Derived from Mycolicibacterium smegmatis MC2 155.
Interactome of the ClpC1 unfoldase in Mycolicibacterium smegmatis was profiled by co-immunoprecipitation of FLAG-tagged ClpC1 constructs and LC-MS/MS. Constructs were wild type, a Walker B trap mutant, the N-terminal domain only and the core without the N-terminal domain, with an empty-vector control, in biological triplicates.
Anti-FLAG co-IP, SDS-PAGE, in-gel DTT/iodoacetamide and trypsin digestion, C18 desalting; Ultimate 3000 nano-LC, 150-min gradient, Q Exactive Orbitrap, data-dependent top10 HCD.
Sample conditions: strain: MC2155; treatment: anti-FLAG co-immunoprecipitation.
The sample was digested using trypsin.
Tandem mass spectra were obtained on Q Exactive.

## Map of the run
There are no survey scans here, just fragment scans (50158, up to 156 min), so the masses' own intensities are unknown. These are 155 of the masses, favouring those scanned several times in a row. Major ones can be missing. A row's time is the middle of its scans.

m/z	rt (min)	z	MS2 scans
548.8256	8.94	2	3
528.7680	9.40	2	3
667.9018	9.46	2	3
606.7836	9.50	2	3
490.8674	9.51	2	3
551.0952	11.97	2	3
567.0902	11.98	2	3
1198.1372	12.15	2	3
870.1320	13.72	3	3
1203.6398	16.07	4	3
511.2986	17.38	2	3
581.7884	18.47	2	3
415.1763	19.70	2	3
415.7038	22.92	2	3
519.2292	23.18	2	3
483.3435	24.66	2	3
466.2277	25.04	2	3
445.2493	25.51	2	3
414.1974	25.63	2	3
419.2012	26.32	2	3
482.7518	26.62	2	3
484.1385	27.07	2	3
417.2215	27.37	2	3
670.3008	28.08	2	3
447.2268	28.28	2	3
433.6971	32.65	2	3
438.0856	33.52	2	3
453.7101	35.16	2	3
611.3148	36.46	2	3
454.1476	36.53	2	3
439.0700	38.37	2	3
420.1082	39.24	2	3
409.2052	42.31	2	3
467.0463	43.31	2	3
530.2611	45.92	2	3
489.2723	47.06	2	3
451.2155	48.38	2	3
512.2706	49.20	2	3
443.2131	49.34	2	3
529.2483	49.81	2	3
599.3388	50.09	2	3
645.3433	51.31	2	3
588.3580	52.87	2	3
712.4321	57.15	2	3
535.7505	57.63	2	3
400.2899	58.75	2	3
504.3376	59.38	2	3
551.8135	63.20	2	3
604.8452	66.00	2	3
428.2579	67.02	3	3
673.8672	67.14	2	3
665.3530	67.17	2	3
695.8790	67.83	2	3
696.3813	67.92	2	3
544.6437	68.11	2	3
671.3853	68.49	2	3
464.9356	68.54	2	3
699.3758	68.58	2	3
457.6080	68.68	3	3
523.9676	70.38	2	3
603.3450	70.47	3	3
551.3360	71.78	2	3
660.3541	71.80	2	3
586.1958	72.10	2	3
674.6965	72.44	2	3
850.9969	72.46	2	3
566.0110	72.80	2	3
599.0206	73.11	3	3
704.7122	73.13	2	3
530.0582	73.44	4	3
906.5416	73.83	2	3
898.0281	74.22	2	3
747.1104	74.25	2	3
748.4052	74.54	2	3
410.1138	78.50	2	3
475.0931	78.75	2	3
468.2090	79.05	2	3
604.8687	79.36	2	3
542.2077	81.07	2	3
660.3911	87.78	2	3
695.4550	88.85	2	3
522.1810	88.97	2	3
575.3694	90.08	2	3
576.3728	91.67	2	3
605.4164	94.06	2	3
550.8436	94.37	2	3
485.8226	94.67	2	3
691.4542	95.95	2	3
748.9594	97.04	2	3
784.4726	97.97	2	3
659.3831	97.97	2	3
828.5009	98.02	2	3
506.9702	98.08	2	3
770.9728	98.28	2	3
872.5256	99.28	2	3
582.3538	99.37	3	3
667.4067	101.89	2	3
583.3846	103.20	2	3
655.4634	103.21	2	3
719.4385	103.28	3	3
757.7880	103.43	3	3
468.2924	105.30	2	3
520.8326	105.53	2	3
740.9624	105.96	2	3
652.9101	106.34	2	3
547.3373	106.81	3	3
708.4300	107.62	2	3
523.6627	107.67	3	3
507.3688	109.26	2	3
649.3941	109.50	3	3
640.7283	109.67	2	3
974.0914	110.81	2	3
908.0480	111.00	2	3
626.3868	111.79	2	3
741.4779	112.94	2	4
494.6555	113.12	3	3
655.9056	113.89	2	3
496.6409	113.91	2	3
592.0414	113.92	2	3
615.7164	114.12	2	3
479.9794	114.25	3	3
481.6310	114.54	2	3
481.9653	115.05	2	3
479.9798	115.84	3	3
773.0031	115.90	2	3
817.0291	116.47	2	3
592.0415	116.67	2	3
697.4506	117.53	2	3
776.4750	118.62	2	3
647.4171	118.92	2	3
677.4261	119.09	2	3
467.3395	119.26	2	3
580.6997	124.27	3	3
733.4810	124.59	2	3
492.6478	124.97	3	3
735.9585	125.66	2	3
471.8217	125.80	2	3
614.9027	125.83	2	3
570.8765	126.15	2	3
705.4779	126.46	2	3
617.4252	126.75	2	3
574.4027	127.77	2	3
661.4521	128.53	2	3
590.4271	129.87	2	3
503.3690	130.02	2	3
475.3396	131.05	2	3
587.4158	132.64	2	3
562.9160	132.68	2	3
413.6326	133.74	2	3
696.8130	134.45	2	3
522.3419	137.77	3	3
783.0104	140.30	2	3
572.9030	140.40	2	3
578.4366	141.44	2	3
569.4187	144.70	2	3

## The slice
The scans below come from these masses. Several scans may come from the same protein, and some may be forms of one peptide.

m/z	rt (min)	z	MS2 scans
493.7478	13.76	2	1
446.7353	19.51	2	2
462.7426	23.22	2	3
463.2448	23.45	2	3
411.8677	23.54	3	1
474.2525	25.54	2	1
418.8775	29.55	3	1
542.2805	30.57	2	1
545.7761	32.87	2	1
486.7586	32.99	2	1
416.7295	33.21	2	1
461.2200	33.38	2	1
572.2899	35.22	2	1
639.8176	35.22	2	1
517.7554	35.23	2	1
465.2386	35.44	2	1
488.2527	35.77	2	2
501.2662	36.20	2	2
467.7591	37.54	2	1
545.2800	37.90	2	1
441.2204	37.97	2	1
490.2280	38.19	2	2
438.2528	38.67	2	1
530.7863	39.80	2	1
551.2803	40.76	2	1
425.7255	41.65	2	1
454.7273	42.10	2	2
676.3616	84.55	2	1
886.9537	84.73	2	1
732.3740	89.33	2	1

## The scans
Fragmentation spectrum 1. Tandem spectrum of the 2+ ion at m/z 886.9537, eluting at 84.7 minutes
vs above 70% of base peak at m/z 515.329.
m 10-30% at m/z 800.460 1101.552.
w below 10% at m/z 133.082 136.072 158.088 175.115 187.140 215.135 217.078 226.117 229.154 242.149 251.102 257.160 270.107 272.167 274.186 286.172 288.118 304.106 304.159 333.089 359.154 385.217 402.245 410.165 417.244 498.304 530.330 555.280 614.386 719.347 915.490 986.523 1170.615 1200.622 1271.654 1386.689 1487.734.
Sequence: TLATDAVDAN[Deamidated]GNVIIER, confident, 99%
Source protein: DNA-directed RNA polymerase subunit beta' (rpoC, A0QS66)
Assignments:
270.11 → internal ATD-H2O
286.17 → b3
288.12 → internal ATD
304.16 → y2
359.15 → internal ATDA
417.24 → y3
530.33 → y4
555.28 → b6-H2O
800.46 → y7
915.49 → y8
986.52 → y9
1101.55 → y10
1200.62 → y11
1271.65 → y12
1386.69 → y13
1487.73 → y14

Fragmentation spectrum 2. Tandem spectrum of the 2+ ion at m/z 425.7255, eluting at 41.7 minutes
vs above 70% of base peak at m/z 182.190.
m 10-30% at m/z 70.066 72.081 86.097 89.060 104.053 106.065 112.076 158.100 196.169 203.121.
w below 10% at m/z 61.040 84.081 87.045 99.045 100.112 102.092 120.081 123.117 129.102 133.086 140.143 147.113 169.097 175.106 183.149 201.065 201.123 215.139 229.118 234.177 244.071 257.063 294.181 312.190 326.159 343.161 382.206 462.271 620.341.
Sequence: MVASPAFK, fairly confident, 90%
Source protein: ATP/GTP-binding site motif A (MSMEI_4606, I7G5W6)
Assignments:
70.07 → imm P
72.08 → imm V
84.08 → imm K-NH3
104.05 → imm M
120.08 → imm F
129.10 → y1-H2O
147.11 → y1
203.12 → a2
294.18 → y2
462.27 → y4
620.34 → y6

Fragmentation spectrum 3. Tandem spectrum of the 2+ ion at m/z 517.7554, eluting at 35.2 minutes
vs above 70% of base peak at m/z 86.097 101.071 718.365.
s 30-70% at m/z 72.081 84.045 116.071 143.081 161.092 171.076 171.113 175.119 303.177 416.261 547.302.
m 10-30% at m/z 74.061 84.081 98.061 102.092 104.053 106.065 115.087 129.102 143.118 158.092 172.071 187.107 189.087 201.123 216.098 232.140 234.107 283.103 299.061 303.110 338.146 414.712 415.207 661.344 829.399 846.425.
Sequence: STQGNMIAGR, confident, 99%
Source protein: Proteasome subunit beta (prcB, A0QZ47)
Assignments:
74.06 → imm T
84.05 → imm Q-NH3
86.10 → imm L/I
101.07 → imm Q
104.05 → imm M
158.09 → y1-NH3
161.09 → a2
171.08 → b2-H2O
172.07 → internal GN
175.12 → y1
189.09 → b2
232.14 → y2
303.11 → internal GNM
303.18 → y3
416.26 → y4
547.30 → y5
661.34 → y6
718.37 → y7
829.40 → y8-NH3
846.43 → y8

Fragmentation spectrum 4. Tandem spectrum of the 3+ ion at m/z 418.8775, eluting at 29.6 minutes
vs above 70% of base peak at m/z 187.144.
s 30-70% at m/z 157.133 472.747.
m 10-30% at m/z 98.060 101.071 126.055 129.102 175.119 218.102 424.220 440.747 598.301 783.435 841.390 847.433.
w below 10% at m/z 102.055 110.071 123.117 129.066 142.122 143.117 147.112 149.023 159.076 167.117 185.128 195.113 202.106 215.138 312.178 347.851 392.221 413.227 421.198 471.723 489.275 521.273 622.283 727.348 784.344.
Sequence: ALGATGGEGQTHR, confident, 99%
Source protein: Probable cytosol aminopeptidase (pepA, A0R069)
Assignments:
101.07 → imm Q
102.06 → imm E
110.07 → imm H
157.13 → a2
167.12 → b2-H2O
175.12 → y1
185.13 → b2
312.18 → y2
413.23 → y3
421.20 → y8(2+)
471.72 → y9(2+)
598.30 → y5
727.35 → y6
841.39 → y8

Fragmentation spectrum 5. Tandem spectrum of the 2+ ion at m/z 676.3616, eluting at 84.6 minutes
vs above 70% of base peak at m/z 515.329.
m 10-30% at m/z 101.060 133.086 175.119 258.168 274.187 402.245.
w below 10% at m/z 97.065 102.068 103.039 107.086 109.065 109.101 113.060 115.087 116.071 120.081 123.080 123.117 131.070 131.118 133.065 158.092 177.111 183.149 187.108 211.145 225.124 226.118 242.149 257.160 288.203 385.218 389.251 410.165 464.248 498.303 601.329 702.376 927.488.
Sequence: DVPLPQTPDTLR, confident, 99%
Source protein: DNA polymerase I (polA, I7G3P9)
Assignments:
158.09 → y1-NH3
175.12 → y1
187.11 → a2
288.20 → y2
389.25 → y3
464.25 → y8(2+)
601.33 → y5
702.38 → y6
927.49 → y8

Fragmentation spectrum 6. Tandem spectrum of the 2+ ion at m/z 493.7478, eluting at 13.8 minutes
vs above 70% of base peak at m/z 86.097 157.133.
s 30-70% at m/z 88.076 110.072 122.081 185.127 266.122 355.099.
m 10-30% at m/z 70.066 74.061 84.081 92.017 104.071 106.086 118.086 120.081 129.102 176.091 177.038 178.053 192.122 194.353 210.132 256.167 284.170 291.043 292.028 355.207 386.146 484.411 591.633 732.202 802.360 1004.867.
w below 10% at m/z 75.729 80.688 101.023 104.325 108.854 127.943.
Sequence: ALASSSDAHK, tentative, 45%
Source protein: GntR family transcriptional regulator (MSMEI_4022, I7FGE2), if the peptide is right
Assignments:
84.08 → imm K-NH3
86.10 → imm L/I
110.07 → imm H
129.10 → y1-H2O
157.13 → a2
185.13 → b2
256.17 → b3
284.17 → y2
355.21 → y3
802.36 → y8

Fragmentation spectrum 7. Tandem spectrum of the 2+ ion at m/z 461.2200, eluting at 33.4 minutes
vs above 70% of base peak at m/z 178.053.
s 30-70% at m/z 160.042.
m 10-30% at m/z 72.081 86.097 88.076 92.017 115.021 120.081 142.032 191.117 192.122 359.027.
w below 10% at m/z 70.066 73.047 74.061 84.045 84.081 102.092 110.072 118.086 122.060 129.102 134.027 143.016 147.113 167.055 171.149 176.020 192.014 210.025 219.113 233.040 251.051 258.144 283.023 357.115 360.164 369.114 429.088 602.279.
Sequence: AFTPDDQK, tentative, 60%
Source protein: ATP/GTP-binding site motif A (MSMEI_4606, I7G5W6), if the peptide is right
Assignments:
70.07 → imm P
74.06 → imm T
84.05 → imm Q-NH3
84.08 → imm K-NH3
120.08 → imm F
129.10 → y1-H2O
147.11 → y1
191.12 → a2
219.11 → b2
258.14 → y2-NH3
602.28 → y5

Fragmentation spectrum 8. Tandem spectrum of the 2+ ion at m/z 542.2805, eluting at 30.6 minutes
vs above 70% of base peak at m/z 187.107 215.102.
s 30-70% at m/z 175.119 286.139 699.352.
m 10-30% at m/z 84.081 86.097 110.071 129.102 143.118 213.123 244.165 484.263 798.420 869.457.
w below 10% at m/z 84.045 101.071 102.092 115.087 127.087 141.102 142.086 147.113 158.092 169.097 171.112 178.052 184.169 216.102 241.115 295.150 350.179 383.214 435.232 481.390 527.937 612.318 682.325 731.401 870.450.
Sequence: DVAVSQTAHR, confident, 99%
Source protein: Diaminopimelate decarboxylase (lysA, Q9X5M1)
Assignments:
84.05 → imm Q-NH3
101.07 → imm Q
110.07 → imm H
143.12 → internal VA-CO
158.09 → y1-NH3
171.11 → internal VA
175.12 → y1
187.11 → a2
215.10 → b2
286.14 → b3
295.15 → y2-NH3
350.18 → y6(2+)
383.21 → y3
435.23 → y8(2+)
484.26 → y4
612.32 → y5
682.33 → y6-NH3
699.35 → y6
798.42 → y7
869.46 → y8

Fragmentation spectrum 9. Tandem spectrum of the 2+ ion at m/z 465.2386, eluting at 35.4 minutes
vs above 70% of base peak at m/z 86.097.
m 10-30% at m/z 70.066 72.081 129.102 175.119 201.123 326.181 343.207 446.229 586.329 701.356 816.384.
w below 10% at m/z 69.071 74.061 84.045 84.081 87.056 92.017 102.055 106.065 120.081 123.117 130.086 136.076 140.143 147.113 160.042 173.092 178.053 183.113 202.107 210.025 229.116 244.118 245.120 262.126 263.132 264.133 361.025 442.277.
Sequence: IDDGSVPAR, confident, 99%
Source protein: NAD(P)H dehydrogenase (quinone) (MSMEG_1735, A0QT69)
Assignments:
70.07 → imm P
72.08 → imm V
86.10 → imm L/I
175.12 → y1
201.12 → a2
229.12 → b2
326.18 → y3-NH3
343.21 → y3
442.28 → y4
586.33 → y6
701.36 → y7
816.38 → y8

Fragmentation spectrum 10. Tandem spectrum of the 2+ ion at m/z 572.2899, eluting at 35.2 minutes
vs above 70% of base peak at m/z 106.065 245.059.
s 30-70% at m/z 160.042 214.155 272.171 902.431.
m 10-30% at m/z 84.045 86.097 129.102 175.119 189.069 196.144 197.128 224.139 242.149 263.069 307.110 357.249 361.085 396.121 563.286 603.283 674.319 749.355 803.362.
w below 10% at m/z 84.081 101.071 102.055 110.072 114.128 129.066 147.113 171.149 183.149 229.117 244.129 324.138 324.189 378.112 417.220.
Sequence: QLVEAGEQNR, confident, 99%
Source protein: ESX-1 secretion system protein EccA1 (eccA1, A0QNI9)
Assignments:
84.05 → imm E-H2O
86.10 → imm L/I
101.07 → a1
102.06 → imm E
175.12 → y1
214.16 → a2
224.14 → b2-H2O
242.15 → b2
324.19 → b3-NH3
417.22 → y3
563.29 → precursor-H2O(2+)
603.28 → y5
674.32 → y6
803.36 → y7
902.43 → y8

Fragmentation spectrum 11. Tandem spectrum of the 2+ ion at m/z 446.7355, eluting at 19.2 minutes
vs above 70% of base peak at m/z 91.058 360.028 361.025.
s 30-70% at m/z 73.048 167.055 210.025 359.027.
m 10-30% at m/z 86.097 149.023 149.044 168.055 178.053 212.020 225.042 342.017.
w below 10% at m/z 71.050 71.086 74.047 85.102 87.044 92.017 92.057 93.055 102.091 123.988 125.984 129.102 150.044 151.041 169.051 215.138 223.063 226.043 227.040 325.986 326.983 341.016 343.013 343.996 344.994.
Sequence: LETTTAEK, tentative, 60%
Source protein: ESX-1 secretion system protein EccA1 (eccA1, A0QNI9), if the peptide is right
Assignments:
86.10 → imm L/I
129.10 → y1-H2O
215.14 → a2

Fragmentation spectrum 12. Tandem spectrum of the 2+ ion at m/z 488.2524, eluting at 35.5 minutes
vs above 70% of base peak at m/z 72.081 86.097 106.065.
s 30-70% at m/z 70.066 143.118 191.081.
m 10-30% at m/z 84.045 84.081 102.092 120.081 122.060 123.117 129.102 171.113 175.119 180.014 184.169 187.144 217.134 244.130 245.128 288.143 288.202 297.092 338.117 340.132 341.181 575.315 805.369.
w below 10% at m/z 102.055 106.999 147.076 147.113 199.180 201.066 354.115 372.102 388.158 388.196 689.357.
Sequence: AVDNGLTER picked at isotope +1, leaning, 65%
Source protein: LexA repressor (lexA, A0QVY5), if the peptide is right
Assignments:
72.08 → imm V
84.05 → imm E-H2O
86.10 → imm L/I
102.06 → imm E
143.12 → a2
171.11 → b2
175.12 → y1
575.32 → y5
689.36 → y6

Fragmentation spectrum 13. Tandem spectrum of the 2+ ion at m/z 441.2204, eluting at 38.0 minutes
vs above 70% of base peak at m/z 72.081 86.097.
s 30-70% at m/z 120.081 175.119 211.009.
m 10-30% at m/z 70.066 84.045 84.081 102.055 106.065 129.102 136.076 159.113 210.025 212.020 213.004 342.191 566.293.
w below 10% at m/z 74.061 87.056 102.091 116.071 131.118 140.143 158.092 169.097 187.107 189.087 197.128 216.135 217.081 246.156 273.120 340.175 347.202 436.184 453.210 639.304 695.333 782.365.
Sequence: VSELYDR, confident, 99%
Source protein: Proteasome subunit alpha (prcA, A0QZ46)
Assignments:
72.08 → imm V
84.05 → imm E-H2O
86.10 → imm L/I
102.06 → imm E
136.08 → imm Y
158.09 → y1-NH3
159.11 → a2
169.10 → b2-H2O
175.12 → y1
187.11 → b2
189.09 → internal SE-CO
217.08 → internal SE
273.12 → y2-NH3
436.18 → y3-NH3
453.21 → y3
566.29 → y4
695.33 → y5
782.37 → y6

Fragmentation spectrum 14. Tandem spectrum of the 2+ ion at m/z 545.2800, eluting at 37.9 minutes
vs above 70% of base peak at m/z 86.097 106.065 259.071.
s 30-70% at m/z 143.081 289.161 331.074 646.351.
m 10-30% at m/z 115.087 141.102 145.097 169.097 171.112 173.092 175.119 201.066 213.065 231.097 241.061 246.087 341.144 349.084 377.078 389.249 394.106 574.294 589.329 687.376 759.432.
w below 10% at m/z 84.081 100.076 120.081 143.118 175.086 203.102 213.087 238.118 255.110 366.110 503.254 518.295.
Sequence: ATTELAVDNR, confident, 99%
Source protein: glycine oxidase (thiO, I7F6N2)
Assignments:
86.10 → imm L/I
145.10 → a2
173.09 → b2
175.12 → y1
289.16 → y2
503.25 → y4
574.29 → y5
687.38 → y6

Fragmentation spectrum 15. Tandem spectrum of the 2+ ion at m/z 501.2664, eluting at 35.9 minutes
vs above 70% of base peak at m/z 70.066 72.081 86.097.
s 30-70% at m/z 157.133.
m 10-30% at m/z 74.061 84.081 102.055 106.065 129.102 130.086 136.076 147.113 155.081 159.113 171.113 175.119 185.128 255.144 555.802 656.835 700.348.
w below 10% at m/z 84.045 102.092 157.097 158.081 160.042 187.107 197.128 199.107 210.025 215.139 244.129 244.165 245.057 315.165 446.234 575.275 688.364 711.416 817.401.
Sequence: LAELENQGK, confident, 99%
Source protein: UvrABC system protein B (uvrB, A0QYX0)
Assignments:
84.05 → imm E-H2O
84.08 → imm K-NH3
86.10 → imm L/I
102.06 → imm E
129.10 → y1-H2O
130.09 → y1-NH3
147.11 → y1
157.13 → a2
185.13 → b2
187.11 → y2-NH3
315.17 → y3-NH3
446.23 → y4
575.28 → y5
688.36 → y6
817.40 → y7

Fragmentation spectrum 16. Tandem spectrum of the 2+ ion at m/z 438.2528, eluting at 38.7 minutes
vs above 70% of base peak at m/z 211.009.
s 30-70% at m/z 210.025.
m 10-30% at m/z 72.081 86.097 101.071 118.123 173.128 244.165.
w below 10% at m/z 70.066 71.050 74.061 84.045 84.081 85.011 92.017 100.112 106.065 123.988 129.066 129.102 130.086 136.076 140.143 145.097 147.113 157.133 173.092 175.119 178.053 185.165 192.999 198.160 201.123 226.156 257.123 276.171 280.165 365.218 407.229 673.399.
Sequence: GAQVIYPK, fairly confident, 95%
Source protein: tRNA (adenine(58)-N(1))-methyltransferase TrmI (MSMEG_3906, A0QZ58)
Assignments:
70.07 → imm P
72.08 → imm V
84.05 → imm Q-NH3
84.08 → imm K-NH3
86.10 → imm L/I
101.07 → a2
129.07 → b2
129.10 → y1-H2O
130.09 → y1-NH3
136.08 → imm Y
147.11 → y1
226.16 → y2-H2O
244.17 → y2
257.12 → b3
407.23 → y3

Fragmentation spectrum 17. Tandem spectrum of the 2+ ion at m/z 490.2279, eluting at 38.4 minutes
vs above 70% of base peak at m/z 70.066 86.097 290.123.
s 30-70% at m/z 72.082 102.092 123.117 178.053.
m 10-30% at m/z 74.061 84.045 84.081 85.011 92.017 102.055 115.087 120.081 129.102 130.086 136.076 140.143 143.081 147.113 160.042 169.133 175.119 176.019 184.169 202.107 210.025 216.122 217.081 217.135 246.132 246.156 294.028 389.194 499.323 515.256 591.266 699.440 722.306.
Sequence: TDTFGPDAR, leaning, 65%
Source protein: Proteasome subunit beta (prcB, A0QZ47), if the peptide is right
Assignments:
70.07 → imm P
74.06 → a1
120.08 → imm F
175.12 → y1
217.08 → b2
246.16 → y2
515.26 → y5

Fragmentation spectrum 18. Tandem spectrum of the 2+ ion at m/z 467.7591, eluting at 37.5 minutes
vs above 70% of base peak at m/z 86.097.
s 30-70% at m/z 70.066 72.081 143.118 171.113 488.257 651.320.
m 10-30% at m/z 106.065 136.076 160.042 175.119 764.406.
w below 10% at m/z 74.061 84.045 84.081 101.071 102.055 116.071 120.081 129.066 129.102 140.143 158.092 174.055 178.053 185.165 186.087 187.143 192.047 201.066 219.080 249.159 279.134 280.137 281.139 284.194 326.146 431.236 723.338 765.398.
Sequence: AVIYGAGQR, confident, 99%
Source protein: ESX-1 secretion system protein EccA1 (eccA1, A0QNI9)
Assignments:
72.08 → imm V
84.05 → imm Q-NH3
86.10 → imm L/I
101.07 → imm Q
129.07 → internal GA
136.08 → imm Y
143.12 → a2
158.09 → y1-NH3
171.11 → b2
175.12 → y1
186.09 → internal GQ
284.19 → b3
431.24 → y4
488.26 → y5
651.32 → y6
764.41 → y7

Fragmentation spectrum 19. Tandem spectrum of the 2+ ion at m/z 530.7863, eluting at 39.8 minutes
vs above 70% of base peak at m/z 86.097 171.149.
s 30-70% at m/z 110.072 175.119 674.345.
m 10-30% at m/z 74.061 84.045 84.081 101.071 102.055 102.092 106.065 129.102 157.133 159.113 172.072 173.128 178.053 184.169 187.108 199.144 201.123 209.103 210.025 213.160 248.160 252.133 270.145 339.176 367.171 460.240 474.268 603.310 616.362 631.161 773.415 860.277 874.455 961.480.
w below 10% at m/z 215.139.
Sequence: VSTVAEVAER, confident, 99%
Source protein: DNA ligase A (ligA, A0QUW7)
Assignments:
74.06 → imm T
84.05 → imm E-H2O
102.06 → imm E
159.11 → a2
175.12 → y1
187.11 → b2
270.15 → b3-H2O
474.27 → y4
603.31 → y5
674.35 → y6
773.42 → y7
874.46 → y8

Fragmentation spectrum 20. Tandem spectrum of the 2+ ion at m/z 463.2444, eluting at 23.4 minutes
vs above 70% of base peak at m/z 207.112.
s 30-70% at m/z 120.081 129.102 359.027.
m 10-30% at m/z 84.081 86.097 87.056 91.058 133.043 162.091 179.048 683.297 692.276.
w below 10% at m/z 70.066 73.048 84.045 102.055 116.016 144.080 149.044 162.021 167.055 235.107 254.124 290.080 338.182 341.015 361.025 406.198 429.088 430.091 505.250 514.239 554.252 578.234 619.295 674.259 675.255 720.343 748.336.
Sequence: IKESEYR picked at isotope +1, leaning, 75%
Source protein: Small ribosomal subunit protein uS4 (rpsD, A0QSL7), if the peptide is right
Assignments:
84.05 → imm E-H2O
84.08 → imm K-NH3
86.10 → imm L/I
102.06 → imm E
338.18 → y2
406.20 → y6(2+)
554.25 → y4
683.30 → y5

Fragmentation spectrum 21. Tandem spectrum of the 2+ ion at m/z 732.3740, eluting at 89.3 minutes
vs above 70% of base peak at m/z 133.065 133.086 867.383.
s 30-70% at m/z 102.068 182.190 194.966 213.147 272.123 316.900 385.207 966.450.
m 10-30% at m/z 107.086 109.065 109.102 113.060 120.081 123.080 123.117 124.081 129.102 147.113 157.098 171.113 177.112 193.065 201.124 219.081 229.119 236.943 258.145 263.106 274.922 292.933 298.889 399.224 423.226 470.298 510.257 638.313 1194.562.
Sequence: LGVDLVGGDQSFEK, confident, 99%
Source protein: Small ribosomal subunit protein uS4 (rpsD, A0QSL7)
Assignments:
120.08 → imm F
129.10 → y1-H2O
147.11 → y1
171.11 → b2
258.15 → y2-H2O
272.12 → internal GVD
385.21 → b4
423.23 → y3
510.26 → y4
638.31 → y5
867.38 → y8
966.45 → y9
1194.56 → y11

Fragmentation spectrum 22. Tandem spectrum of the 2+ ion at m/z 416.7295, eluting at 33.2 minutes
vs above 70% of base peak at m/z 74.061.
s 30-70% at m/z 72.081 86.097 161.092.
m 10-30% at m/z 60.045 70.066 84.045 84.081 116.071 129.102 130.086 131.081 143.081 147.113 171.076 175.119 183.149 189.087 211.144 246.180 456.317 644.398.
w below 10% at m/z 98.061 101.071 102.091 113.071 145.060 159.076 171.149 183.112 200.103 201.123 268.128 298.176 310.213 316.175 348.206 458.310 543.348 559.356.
Sequence: ASDTAVIR, fairly confident, 95%
Source protein: Acyl-CoA dehydrogenase (fadE23, I7G5N6)
Assignments:
60.05 → imm S
72.08 → imm V
74.06 → imm T
86.10 → imm L/I
131.08 → a2
159.08 → b2
175.12 → y1
458.31 → y4
559.36 → y5

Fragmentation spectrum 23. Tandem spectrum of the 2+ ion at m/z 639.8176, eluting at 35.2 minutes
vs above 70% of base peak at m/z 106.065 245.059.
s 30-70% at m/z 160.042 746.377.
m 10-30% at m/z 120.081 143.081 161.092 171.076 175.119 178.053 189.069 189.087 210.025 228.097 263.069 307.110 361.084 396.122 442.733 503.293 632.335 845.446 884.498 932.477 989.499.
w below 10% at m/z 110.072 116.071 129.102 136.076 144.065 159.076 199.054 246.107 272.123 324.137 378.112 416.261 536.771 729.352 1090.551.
Sequence: TSTGSVNESAAVR, confident, 99%
Source protein: Chorismate synthase (MSMEG_0887, A0QQV2)
Assignments:
161.09 → a2
171.08 → b2-H2O
175.12 → y1
189.09 → b2
228.10 → internal STG-H2O
246.11 → internal STG
272.12 → b3-H2O
416.26 → y4
503.29 → y5
536.77 → y11-H2O(2+)
632.34 → y6
729.35 → y7-NH3
746.38 → y7
845.45 → y8
932.48 → y9
989.50 → y10
1090.55 → y11

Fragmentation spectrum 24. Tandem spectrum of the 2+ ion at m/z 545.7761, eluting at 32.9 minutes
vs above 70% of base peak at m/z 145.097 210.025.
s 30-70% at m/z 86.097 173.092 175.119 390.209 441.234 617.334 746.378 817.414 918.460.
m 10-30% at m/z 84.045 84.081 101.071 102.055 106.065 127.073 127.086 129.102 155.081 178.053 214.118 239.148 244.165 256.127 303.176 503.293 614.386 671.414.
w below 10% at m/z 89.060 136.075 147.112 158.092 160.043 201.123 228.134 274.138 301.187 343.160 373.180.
Sequence: TATAENISQR, confident, 99%
Source protein: ATP-dependent RNA helicase DeaD (deaD, A0R2A4)
Assignments:
84.05 → imm E-H2O
86.10 → imm L/I
101.07 → imm Q
102.06 → imm E
145.10 → a2
155.08 → b2-H2O
158.09 → y1-NH3
173.09 → b2
175.12 → y1
201.12 → internal IS
228.13 → internal NI
256.13 → b3-H2O
274.14 → b3
303.18 → y2
373.18 → y3-NH3
390.21 → y3
503.29 → y4
617.33 → y5
746.38 → y6
817.41 → y7
918.46 → y8

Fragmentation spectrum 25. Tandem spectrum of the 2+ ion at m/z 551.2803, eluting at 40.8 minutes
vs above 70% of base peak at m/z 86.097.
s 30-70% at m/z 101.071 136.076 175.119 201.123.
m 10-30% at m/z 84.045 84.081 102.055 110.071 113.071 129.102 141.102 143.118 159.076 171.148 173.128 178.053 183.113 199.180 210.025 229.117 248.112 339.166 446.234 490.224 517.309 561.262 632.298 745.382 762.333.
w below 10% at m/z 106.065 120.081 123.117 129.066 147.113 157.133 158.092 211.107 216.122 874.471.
Sequence: EVQLADAAER, confident, 99%
Source protein: CsbD-like protein (MSMEI_1907, I7G6X8)
Assignments:
84.05 → imm E-H2O
86.10 → imm L/I
101.07 → imm Q
102.06 → a1
158.09 → y1-NH3
175.12 → y1
201.12 → a2
211.11 → b2-H2O
229.12 → b2
339.17 → b3-H2O
446.23 → y4
561.26 → y5
632.30 → y6
745.38 → y7

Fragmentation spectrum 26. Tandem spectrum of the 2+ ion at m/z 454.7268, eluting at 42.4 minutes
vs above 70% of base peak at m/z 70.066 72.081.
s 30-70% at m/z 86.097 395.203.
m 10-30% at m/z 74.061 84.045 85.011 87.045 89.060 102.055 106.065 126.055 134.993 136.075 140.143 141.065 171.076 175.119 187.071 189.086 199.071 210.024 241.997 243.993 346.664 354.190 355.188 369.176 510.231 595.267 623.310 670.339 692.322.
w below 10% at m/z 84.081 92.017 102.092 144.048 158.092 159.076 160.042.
Sequence: ADVIDGYR, confident, 98%
Source protein: Leucine--tRNA ligase (leuS, A0R7H5)
Assignments:
72.08 → imm V
86.10 → imm L/I
136.08 → imm Y
158.09 → y1-NH3
159.08 → a2
175.12 → y1
187.07 → b2
395.20 → y3
510.23 → y4
623.31 → y5

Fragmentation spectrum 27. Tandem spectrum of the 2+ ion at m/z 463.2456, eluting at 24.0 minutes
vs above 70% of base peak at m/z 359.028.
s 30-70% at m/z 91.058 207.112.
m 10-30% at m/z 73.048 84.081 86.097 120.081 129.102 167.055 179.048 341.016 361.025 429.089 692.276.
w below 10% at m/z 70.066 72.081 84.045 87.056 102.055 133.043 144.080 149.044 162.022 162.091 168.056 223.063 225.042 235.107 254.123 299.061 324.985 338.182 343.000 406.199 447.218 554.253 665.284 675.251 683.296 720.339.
Sequence: IKESEYR picked at isotope +1, leaning, 80%
Source protein: Small ribosomal subunit protein uS4 (rpsD, A0QSL7), if the peptide is right
Assignments:
84.05 → imm E-H2O
84.08 → imm K-NH3
86.10 → imm L/I
102.06 → imm E
338.18 → y2
406.20 → y6(2+)
554.25 → y4
665.28 → y5-H2O
683.30 → y5

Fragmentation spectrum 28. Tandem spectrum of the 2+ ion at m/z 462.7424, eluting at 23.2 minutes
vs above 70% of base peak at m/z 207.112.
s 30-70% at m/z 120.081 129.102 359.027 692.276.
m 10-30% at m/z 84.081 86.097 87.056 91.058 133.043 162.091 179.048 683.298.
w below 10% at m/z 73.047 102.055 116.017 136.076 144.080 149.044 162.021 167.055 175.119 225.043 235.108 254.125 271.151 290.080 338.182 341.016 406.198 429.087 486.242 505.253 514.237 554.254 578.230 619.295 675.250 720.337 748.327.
Sequence: IKESEYR, fairly confident, 85%
Source protein: Small ribosomal subunit protein uS4 (rpsD, A0QSL7)
Assignments:
84.08 → imm K-NH3
86.10 → imm L/I
102.06 → imm E
136.08 → imm Y
175.12 → y1
338.18 → y2
406.20 → y6(2+)
554.25 → y4
683.30 → y5

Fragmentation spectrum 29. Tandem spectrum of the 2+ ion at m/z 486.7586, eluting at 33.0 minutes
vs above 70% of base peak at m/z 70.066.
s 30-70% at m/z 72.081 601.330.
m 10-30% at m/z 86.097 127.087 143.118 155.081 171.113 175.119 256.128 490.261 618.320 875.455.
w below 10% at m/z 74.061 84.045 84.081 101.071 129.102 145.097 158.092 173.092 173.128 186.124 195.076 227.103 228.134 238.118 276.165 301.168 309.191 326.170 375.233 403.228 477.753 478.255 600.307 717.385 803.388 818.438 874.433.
Sequence: PGTVQSVER, confident, 99%
Source protein: Glycerol operon regulatory protein (MSMEG_6757, A0R727)
Assignments:
70.07 → imm P
72.08 → imm V
74.06 → imm T
84.05 → imm E-H2O
101.07 → imm Q
127.09 → a2
155.08 → b2
158.09 → y1-NH3
175.12 → y1
228.13 → a3
238.12 → b3-H2O
256.13 → b3
403.23 → y3
477.75 → precursor-H2O(2+)
478.26 → precursor-H2O(2+) iso1
490.26 → y4
600.31 → y5-H2O
618.32 → y5
717.39 → y6
818.44 → y7
875.46 → y8

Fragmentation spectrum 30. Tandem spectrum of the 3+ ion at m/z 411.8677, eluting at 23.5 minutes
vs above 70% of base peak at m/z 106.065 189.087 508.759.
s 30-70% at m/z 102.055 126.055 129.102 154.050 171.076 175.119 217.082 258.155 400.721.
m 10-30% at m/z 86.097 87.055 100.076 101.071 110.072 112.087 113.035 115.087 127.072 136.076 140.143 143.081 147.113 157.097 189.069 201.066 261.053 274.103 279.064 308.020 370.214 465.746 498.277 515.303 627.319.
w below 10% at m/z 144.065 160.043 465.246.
Sequence: SESEGVEPSRR picked at isotope +1, confident, 99%
Source protein: R3H domain-containing protein (MSMEG_6941, A0R7J6)
Assignments:
102.06 → imm E
112.09 → imm R-NH3
129.10 → internal GV-CO
157.10 → internal GV
175.12 → y1
189.09 → a2
217.08 → b2
258.16 → y4(2+)
274.10 → internal SEG
400.72 → y7(2+)
465.25 → y8(2+)
465.75 → y8(2+) iso1
498.28 → y4-NH3
508.76 → y9(2+)
515.30 → y4
627.32 → y5-NH3

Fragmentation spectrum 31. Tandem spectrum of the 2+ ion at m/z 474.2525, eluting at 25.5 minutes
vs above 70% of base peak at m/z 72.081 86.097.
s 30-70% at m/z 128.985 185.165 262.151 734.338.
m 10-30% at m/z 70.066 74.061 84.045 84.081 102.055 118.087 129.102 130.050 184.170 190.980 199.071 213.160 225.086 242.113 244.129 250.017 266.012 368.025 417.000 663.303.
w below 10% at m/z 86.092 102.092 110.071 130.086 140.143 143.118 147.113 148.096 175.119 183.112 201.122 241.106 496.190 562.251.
Sequence: VIATANDSR picked at isotope +1, confident, 99%
Source protein: ESX-1 secretion system protein EccA1 (eccA1, A0QNI9)
Assignments:
72.08 → imm V
74.06 → imm T
86.10 → imm L/I
175.12 → y1
185.17 → a2
213.16 → b2
244.13 → internal ATA
262.15 → y2
562.25 → y5
663.30 → y6
734.34 → y7

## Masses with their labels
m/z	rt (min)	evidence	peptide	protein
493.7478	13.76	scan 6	ALASSSDAHK (only a guess)	GntR family transcriptional regulator (I7FGE2), if the peptide is right
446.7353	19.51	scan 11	LETTTAEK (uncertain)	eccA1, if the peptide is right
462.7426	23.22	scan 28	IKESEYR	rpsD
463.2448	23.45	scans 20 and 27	IKESEYR picked at isotope +1 (uncertain)	rpsD, if the peptide is right
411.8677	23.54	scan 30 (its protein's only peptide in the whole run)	SESEGVEPSRR picked at isotope +1	R3H domain-containing protein (A0R7J6) (rests on one peptide)
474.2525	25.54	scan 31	VIATANDSR picked at isotope +1	eccA1
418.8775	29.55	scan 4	ALGATGGEGQTHR	pepA
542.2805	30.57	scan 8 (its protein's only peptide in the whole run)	DVAVSQTAHR	lysA (rests on one peptide)
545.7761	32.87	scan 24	TATAENISQR	deaD
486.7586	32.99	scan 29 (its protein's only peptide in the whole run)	PGTVQSVER	Glycerol operon regulatory protein (A0R727) (rests on one peptide)
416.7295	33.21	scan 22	ASDTAVIR	fadE23
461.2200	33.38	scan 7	AFTPDDQK (uncertain)	ATP/GTP-binding site motif A (I7G5W6), if the peptide is right
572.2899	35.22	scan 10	QLVEAGEQNR	eccA1
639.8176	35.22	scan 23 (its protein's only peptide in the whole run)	TSTGSVNESAAVR	Chorismate synthase (A0QQV2) (rests on one peptide)
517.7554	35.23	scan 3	STQGNMIAGR	prcB
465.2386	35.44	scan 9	IDDGSVPAR	NAD(P)H dehydrogenase (quinone) (A0QT69)
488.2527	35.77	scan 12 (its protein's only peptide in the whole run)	AVDNGLTER picked at isotope +1 (uncertain)	lexA, if the peptide is right (rests on one peptide)
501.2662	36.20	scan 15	LAELENQGK	uvrB
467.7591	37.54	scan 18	AVIYGAGQR	eccA1
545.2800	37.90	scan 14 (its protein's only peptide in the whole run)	ATTELAVDNR	thiO (rests on one peptide)
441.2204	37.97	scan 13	VSELYDR	prcA
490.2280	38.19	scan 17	TDTFGPDAR (uncertain)	prcB, if the peptide is right
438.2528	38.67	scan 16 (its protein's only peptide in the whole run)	GAQVIYPK	tRNA (adenine(58)-N(1))-methyltransferase TrmI (A0QZ58) (rests on one peptide)
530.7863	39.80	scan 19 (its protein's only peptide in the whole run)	VSTVAEVAER	ligA (rests on one peptide)
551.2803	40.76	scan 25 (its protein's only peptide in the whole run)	EVQLADAAER	CsbD-like protein (I7G6X8) (rests on one peptide)
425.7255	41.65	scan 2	MVASPAFK	ATP/GTP-binding site motif A (I7G5W6)
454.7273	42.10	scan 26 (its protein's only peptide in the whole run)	ADVIDGYR	leuS (rests on one peptide)
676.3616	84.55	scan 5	DVPLPQTPDTLR	polA
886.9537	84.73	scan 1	TLATDAVDAN[Deamidated]GNVIIER	rpoC
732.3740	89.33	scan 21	LGVDLVGGDQSFEK	rpsD

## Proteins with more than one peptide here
- Scans 10, 18 and 31: 3 peptides of ESX-1 secretion system protein EccA1 (eccA1, A0QNI9). These scans cover residues 141-149, 478-486 and 524-533 of its 574 residues. Scan 11 may belong here too.
- Scans 21 and 28: 2 peptides of Small ribosomal subunit protein uS4 (rpsD, A0QSL7). These scans cover residues 15-28 and 41-47 of its 201 residues. Scans 20 and 27 may belong here too.